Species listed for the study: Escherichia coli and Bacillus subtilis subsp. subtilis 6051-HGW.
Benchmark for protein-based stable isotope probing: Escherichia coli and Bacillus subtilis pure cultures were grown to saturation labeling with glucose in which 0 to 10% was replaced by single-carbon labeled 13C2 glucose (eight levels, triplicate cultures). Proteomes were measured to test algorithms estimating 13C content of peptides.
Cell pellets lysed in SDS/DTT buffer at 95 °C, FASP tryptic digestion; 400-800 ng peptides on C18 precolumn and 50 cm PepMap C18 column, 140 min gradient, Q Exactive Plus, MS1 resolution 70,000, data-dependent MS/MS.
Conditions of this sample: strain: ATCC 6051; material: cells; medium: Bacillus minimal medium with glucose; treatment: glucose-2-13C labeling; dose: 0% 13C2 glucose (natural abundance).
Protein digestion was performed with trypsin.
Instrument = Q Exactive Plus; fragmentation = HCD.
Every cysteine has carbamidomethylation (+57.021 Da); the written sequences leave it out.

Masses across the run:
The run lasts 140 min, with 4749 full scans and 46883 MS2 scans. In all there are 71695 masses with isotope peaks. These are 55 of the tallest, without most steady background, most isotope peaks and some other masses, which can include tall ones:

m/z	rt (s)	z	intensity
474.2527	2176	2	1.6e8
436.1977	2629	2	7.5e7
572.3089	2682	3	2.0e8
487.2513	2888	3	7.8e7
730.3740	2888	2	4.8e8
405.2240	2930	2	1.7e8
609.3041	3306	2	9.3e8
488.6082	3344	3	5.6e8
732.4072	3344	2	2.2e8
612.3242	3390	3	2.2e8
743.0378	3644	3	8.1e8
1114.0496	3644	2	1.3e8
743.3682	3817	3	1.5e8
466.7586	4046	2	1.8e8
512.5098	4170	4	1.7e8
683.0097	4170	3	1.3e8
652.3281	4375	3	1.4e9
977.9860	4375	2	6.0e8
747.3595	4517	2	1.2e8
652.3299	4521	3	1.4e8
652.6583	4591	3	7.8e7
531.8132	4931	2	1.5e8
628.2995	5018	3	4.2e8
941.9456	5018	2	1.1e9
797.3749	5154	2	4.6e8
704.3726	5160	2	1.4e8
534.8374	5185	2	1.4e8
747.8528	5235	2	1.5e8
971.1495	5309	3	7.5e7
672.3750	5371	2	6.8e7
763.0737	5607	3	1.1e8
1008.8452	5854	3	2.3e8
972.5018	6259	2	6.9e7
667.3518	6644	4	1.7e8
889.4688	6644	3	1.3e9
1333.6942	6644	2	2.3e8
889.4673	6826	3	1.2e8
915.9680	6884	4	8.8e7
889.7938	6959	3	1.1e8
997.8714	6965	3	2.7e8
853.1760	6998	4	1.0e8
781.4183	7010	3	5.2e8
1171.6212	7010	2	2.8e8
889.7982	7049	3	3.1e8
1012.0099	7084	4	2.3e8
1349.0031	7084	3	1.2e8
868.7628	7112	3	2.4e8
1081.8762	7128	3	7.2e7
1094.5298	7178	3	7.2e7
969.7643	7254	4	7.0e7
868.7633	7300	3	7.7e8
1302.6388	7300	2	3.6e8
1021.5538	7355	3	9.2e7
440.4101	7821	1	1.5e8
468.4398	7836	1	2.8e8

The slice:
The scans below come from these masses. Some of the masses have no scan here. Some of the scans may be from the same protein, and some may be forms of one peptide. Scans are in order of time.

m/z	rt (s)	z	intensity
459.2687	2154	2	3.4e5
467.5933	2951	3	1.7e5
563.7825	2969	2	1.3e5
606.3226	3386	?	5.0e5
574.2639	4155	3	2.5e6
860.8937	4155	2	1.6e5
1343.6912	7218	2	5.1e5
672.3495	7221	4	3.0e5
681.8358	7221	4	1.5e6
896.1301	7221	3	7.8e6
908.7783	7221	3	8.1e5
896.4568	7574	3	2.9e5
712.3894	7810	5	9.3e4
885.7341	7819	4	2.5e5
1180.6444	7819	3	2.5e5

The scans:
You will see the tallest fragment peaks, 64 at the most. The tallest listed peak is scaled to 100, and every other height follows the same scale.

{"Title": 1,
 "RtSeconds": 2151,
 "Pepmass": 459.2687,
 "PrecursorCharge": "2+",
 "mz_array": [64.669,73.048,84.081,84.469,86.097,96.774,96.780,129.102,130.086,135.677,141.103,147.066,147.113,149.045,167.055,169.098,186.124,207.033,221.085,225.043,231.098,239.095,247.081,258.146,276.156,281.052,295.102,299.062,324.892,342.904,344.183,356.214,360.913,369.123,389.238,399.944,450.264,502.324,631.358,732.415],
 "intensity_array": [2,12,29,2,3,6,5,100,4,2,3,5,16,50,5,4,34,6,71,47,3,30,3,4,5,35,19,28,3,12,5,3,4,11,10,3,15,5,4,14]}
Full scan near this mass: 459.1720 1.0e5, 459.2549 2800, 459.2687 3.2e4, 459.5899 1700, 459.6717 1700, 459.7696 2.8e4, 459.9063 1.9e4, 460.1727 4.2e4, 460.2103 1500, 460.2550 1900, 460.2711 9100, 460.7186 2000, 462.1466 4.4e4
Possible identities:
1. GKTELLEK	99%
Protein: UTP--glucose-1-phosphate uridylyltransferase (gtaB, Q05852)
Labelled peaks:
  129.102 y1-H2O
  186.124 b2
  84.081 imm(K-NH3)
  147.113 y1
  450.264 precursor-H2O 2+
  732.415 y6
  389.238 y3
  502.324 y4
  276.156 y2
  130.086 y1-NH3
  169.098 b2-NH3
  258.146 y2-H2O
  86.097 imm(L/I)

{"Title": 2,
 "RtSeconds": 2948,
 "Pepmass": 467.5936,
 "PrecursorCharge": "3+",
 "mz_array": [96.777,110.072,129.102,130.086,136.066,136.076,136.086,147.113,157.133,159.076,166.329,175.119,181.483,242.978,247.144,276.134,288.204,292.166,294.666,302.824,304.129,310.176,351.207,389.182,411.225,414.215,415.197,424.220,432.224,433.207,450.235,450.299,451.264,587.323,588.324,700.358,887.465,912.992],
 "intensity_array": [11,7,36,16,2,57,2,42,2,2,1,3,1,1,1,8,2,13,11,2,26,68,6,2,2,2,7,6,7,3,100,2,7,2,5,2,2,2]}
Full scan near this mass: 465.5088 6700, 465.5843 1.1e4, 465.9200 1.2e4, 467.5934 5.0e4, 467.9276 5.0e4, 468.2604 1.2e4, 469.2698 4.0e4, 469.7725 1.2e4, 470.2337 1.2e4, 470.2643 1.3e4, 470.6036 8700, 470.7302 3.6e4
Possible identities:
1. KASNLADIHYIR	99%
Protein: UTP--glucose-1-phosphate uridylyltransferase (gtaB, Q05852)
Labelled peaks:
  136.076 imm(Y)
  294.666 y4 2+
  451.264 y3
  110.072 imm(H)
  351.207 y5 2+
  588.324 y4
  175.119 y1
  700.358 b7
  288.204 y2
  414.215 internal-IHY
  887.465 y7

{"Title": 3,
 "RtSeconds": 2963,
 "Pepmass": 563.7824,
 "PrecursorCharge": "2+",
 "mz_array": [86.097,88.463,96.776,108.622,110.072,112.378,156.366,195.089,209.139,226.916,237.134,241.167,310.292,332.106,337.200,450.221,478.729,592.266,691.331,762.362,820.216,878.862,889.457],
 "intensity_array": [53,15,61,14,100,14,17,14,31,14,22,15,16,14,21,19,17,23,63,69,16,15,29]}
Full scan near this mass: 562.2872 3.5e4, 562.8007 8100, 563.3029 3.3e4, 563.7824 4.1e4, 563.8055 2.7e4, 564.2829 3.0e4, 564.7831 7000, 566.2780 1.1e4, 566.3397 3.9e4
Possible identities:
1. GLGHAVWCAR	99%
Protein: UTP--glucose-1-phosphate uridylyltransferase (gtaB, Q05852)
Labelled peaks:
  110.072 imm(H)
  762.362 y6
  691.331 y5
  86.097 imm(L/I)
  592.266 y4
  450.221 y7 2+
  478.729 y8 2+
  195.089 internal-GH

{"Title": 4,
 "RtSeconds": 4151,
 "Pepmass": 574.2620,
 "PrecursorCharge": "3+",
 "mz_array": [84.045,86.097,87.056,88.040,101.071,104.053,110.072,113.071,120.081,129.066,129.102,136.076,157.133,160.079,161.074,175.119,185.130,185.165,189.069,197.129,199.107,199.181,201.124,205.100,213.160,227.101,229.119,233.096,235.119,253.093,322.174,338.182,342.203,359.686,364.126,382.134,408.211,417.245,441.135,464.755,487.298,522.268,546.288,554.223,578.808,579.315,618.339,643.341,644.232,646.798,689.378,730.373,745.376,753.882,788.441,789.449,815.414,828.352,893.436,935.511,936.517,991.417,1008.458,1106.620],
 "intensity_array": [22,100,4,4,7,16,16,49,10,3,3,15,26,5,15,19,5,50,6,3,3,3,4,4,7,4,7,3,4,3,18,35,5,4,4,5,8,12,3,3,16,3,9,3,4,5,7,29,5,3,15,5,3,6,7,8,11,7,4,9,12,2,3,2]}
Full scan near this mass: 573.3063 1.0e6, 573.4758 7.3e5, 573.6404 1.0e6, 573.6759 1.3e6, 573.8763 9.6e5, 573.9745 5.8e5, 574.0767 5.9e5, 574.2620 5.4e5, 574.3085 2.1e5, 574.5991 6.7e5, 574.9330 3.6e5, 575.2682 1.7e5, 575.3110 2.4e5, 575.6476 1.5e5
Possible identities:
1. AIEDHFDYSPELER	90%
Protein: UTP--glucose-1-phosphate uridylyltransferase (gtaB, Q05852)
Labelled peaks:
  86.097 imm(L/I)
  643.341 y5
  157.133 a2
  84.045 imm(E-H2O)
  175.119 y1
  322.174 y5 2+
  110.072 imm(H)
  136.076 imm(Y)
  417.245 y3
  120.081 imm(F)
  546.288 y4
  828.352 b7
  730.373 y6
  382.134 internal-EDH
  185.130 b2
  88.040 imm(D)
  227.101 internal-PE
  364.126 internal-EDH-H2O
  893.436 y7
  199.107 internal-PE-CO
  1008.458 y8
  253.093 internal-DH
  646.798 y10 2+
  991.417 b8
Probably co-isolated: VIDGNNGLFVAMPSKR, 3+, precursor 573.31. Ions: b2 213.160, y4 487.298, y5 618.339, y6 689.378, y7 788.441, y8 935.511

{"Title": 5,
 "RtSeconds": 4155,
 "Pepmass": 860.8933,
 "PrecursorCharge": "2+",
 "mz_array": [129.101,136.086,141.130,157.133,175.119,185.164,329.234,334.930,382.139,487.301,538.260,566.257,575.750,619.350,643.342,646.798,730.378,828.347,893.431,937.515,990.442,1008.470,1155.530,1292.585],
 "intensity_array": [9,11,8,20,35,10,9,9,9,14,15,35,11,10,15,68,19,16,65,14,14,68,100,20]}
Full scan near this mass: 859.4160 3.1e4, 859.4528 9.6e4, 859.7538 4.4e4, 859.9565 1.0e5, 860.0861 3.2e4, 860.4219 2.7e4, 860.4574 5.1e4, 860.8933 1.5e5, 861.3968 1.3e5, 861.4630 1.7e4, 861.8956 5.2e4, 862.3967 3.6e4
The same neutral mass as scan 4, at another charge and at about the same time. Shared peaks include that scan's b7, y1, y5, y6, y7, y8 and y10 2+.
Possible identities:
1. AIEDHFDYSPELER	99%
Protein: UTP--glucose-1-phosphate uridylyltransferase (gtaB, Q05852)
Labelled peaks:
  1155.530 y9
  1008.470 y8
  646.798 y10 2+
  893.431 y7
  566.257 b5
  175.119 y1
  1292.585 y10
  157.133 a2
  730.378 y6
  828.347 b7
  643.342 y5
  538.260 a5
  990.442 y8-H2O

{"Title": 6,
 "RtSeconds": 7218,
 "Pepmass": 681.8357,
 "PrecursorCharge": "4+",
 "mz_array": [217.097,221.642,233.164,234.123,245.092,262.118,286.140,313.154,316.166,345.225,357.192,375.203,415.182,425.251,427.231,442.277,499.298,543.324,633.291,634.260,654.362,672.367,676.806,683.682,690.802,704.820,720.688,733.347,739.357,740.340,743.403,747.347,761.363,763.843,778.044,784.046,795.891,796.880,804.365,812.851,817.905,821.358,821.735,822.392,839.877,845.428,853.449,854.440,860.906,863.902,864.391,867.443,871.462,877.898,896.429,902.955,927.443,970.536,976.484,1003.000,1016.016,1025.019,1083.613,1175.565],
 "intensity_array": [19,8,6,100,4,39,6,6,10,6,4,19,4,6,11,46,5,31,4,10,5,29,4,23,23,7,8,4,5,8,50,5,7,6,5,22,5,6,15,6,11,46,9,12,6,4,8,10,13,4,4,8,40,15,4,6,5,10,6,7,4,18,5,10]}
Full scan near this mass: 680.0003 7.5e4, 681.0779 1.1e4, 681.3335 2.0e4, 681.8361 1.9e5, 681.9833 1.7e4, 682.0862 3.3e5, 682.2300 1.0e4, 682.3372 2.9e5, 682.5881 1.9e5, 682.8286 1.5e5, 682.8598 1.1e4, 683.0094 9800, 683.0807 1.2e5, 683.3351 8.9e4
Possible identities:
1. NFIGDEPFAVLLGDDIVQAETPGLR with a calcium ion in place of two protons (+37.947 Da); the site is not settled	90%
Protein: UTP--glucose-1-phosphate uridylyltransferase (gtaB, Q05852)
Labelled peaks:
  234.123 a2
  743.403 y7
  442.277 y4
  871.462 y8
  262.118 b2
  543.324 y5
  672.367 y6
  375.203 b3
  1025.019 y19 2+
  427.231 y8-H2O 2+
  817.905 y15 2+
  970.536 y9
  316.166 internal-PFA
  854.440 y8-NH3
  1175.565 y22 2+
  867.443 y16 2+
  221.642 y4 2+
  853.449 y8-H2O
  761.363 y14 2+
  704.820 y13 2+
  286.140 internal-IGD
  425.251 y4-NH3
  345.225 y3
  902.955 y17 2+
  976.484 y18 2+
  1083.613 y10
  654.362 y6-H2O
  357.192 b3-H2O
  1016.016 y19-H2O 2+
  245.092 b2-NH3
  415.182 internal-IGDE

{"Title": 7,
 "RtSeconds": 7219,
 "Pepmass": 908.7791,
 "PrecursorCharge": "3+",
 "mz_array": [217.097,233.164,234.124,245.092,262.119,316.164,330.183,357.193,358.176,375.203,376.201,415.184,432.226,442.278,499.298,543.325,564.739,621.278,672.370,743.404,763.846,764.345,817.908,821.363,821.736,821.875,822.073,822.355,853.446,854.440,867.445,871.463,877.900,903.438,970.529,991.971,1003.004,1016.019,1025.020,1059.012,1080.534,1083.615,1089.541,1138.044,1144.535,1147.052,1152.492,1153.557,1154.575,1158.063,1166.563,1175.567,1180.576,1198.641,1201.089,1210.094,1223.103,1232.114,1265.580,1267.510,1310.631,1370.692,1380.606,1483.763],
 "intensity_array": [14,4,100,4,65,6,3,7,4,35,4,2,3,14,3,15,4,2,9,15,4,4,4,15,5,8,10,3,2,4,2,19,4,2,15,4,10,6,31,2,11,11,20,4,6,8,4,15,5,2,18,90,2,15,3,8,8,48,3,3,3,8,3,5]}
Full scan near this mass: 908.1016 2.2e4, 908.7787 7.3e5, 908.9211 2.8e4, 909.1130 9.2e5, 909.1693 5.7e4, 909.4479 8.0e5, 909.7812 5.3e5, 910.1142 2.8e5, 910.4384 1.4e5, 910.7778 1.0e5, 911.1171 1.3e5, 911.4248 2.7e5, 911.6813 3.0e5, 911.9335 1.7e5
Possible identities: no reliable match

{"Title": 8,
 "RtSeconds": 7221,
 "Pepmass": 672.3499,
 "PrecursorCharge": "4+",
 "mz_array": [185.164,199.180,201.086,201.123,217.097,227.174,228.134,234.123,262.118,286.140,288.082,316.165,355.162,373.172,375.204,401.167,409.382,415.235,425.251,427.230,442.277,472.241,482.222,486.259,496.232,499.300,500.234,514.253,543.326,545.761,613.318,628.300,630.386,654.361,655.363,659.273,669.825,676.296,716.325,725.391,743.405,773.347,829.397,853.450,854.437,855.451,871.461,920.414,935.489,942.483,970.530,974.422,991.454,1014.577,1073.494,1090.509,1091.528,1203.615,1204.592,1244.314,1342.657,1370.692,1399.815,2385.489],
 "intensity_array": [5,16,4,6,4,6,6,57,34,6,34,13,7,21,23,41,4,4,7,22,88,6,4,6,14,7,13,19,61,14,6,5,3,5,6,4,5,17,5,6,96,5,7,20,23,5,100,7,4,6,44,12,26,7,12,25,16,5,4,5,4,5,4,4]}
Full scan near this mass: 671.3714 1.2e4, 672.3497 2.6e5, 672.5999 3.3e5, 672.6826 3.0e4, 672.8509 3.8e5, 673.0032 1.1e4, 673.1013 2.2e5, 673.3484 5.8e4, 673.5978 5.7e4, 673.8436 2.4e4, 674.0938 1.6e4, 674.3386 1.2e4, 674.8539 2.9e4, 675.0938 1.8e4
Against scan 6, the neutral mass is about 37.94 Da lighter. Recurring here: that scan's b2, b3, y4, y5, y7, y8 and y9.
Possible identities:
1. NFIGDEPFAVLLGDDIVQAETPGLR	99%
Protein: UTP--glucose-1-phosphate uridylyltransferase (gtaB, Q05852)
Labelled peaks:
  871.461 y8
  743.405 y7
  442.277 y4
  543.326 y5
  234.123 a2
  970.530 y9
  401.167 internal-LGDD
  262.118 b2
  288.082 internal-GDD
  991.454 b9
  375.204 b3
  854.437 y8-NH3
  427.230 y8-H2O 2+
  853.450 y8-H2O
  676.296 b6
  199.180 internal-LL-CO
  316.165 internal-PFA
  1073.494 b10-NH3
  974.422 b9-NH3
  425.251 y4-NH3
  920.414 b8
  227.174 internal-LL
  286.140 internal-IGD
  228.134 internal-VQ
  725.391 y7-H2O
  773.347 b7
  1203.615 b11
  1370.692 y13
  654.361 y6-H2O
  415.235 internal-PFAV
  201.086 internal-AE
  659.273 b6-NH3

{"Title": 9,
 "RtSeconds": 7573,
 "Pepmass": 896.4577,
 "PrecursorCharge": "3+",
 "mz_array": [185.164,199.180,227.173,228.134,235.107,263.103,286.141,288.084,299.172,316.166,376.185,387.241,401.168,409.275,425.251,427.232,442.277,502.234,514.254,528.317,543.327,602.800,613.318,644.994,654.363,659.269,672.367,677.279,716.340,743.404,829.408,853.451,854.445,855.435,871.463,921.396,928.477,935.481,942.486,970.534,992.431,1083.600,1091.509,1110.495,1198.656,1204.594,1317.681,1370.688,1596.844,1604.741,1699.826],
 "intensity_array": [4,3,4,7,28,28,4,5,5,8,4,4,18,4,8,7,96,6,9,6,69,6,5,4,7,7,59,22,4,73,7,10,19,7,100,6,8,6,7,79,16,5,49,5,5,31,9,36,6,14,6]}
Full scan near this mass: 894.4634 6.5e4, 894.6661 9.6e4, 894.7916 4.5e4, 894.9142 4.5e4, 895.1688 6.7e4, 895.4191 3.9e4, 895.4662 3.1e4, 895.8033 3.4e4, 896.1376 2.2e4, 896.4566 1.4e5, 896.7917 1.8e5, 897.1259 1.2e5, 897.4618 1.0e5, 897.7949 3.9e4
Relative to scan 8, this peptide measures about 0.98 Da heavier. The peaks in common include scan 8's y4, y5, y7, y8, y9 and y13. Moved by the same mass: that scan's b2 to 263.103, b3 to 376.185, b6 to 677.279, b8 to 921.396, b9 to 992.431.
Possible identities:
1. N[Deamidated]FIGDEPFAVLLGDDIVQAETPGLR	98%
Protein: UTP--glucose-1-phosphate uridylyltransferase (gtaB, Q05852)
Labelled peaks:
  871.463 y8
  442.277 y4
  970.534 y9
  743.404 y7
  543.327 y5
  672.367 y6
  1091.509 b10
  1370.688 y13
  1204.594 b11
  235.107 a2
  263.103 b2
  677.279 b6
  854.445 y8-NH3
  401.168 internal-LGDD
  992.431 b9
  1604.741 b15
  853.451 y8-H2O
  1317.681 b12
  316.166 internal-PFA
  425.251 y4-NH3
  654.363 y6-H2O
  228.134 internal-VQ
  427.232 y8-H2O 2+
  659.269 b6-H2O
  1596.844 y15
  1699.826 b16-H2O
  528.317 internal-PFAVL
  921.396 b8
  1198.656 y11
  288.084 internal-GDD
  1083.600 y10
  299.172 internal-VQA
  286.141 internal-IGD
  376.185 b3

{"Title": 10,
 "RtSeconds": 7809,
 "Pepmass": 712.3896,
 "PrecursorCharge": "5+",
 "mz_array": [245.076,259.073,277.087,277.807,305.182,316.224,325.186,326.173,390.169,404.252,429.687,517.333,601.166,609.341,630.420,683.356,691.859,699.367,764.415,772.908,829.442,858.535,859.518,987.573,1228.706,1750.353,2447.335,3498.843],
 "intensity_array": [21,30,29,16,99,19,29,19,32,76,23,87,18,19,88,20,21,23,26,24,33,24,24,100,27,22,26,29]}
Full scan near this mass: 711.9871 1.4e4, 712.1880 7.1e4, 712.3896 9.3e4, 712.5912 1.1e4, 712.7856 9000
Possible identities:
1. EM[Oxidation]LPIVDKPTIQYIIEEAVEAGIEDIIIVTGK with an M+2 precursor	90%
Protein: UTP--glucose-1-phosphate uridylyltransferase (gtaB, Q05852)
Labelled peaks:
  987.573 y9
  305.182 y3
  630.420 y6
  517.333 y5
  404.252 y4
  829.442 b14 2+
  390.169 b3
  259.073 b2-H2O
  277.087 b2
  1228.706 y12
  858.535 y8
  772.908 b13 2+
  699.367 b6
  245.076 internal-ED
  326.173 b3-CH4SO

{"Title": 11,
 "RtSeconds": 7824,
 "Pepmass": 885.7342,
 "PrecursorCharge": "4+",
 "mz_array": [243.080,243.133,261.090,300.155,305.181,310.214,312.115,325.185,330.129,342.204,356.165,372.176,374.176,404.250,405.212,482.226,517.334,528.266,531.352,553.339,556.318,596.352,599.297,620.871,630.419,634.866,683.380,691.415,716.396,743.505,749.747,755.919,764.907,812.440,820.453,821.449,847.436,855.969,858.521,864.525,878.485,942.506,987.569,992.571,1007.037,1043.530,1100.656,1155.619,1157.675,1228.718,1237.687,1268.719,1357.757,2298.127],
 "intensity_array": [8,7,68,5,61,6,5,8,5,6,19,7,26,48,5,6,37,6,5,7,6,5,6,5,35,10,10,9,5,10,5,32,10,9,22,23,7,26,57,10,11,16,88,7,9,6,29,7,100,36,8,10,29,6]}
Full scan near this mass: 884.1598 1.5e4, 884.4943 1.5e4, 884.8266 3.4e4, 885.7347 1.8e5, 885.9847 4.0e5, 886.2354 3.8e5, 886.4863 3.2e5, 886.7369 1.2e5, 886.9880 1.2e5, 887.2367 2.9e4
Possible identities:
1. EMLPIVDKPTIQYIIEEAVEAGIEDIIIVTGK	99%
Protein: UTP--glucose-1-phosphate uridylyltransferase (gtaB, Q05852)
Labelled peaks:
  1157.675 y11
  987.569 y9
  261.090 b2
  305.181 y3
  858.521 y8
  404.250 y4
  517.334 y5
  1228.718 y12
  630.419 y6
  755.919 y15-NH3 2+
  1357.757 y13
  1100.656 y10
  374.176 b3
  821.449 b14 2+
  356.165 b3-H2O
  942.506 b16 2+
  743.505 y7
  683.380 b6
  764.907 b13 2+
  1007.037 b17 2+
  812.440 b14-H2O 2+
  243.080 b2-H2O
  1237.687 b11
  372.176 internal-IEE
  243.133 internal-IE
  310.214 internal-PIV
  342.204 internal-DII
  330.129 internal-EEA
  300.155 internal-EAV
  716.396 internal-PTIQYI
  405.212 internal-IQY

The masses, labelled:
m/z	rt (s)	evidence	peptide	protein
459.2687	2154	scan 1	GKTELLEK	gtaB
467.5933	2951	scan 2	KASNLADIHYIR	gtaB
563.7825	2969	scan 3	GLGHAVWCAR	gtaB
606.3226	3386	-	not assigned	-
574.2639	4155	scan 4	AIEDHFDYSPELER	gtaB
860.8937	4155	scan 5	AIEDHFDYSPELER	gtaB
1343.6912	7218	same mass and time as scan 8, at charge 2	NFIGDEPFAVLLGDDIVQAETPGLR	gtaB
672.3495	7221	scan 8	NFIGDEPFAVLLGDDIVQAETPGLR	gtaB
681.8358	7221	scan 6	NFIGDEPFAVLLGDDIVQAETPGLR with a calcium ion in place of two protons (+37.947 Da); the site is not settled	gtaB
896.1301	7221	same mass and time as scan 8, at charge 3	NFIGDEPFAVLLGDDIVQAETPGLR	gtaB
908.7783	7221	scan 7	not assigned	-
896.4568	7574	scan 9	N[Deamidated]FIGDEPFAVLLGDDIVQAETPGLR	gtaB
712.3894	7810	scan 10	EM[Oxidation]LPIVDKPTIQYIIEEAVEAGIEDIIIVTGK with an M+2 precursor	gtaB
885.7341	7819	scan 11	EMLPIVDKPTIQYIIEEAVEAGIEDIIIVTGK	gtaB
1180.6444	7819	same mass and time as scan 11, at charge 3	EMLPIVDKPTIQYIIEEAVEAGIEDIIIVTGK	gtaB

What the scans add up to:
- Scans 1, 2, 3, 4, 5, 6, 8, 9, 10 and 11: 6 peptides of UTP--glucose-1-phosphate uridylyltransferase (gtaB, Q05852). These scans cover residues 28-59, 63-76, 82-89, 92-103 and 109-143 of its 292 residues.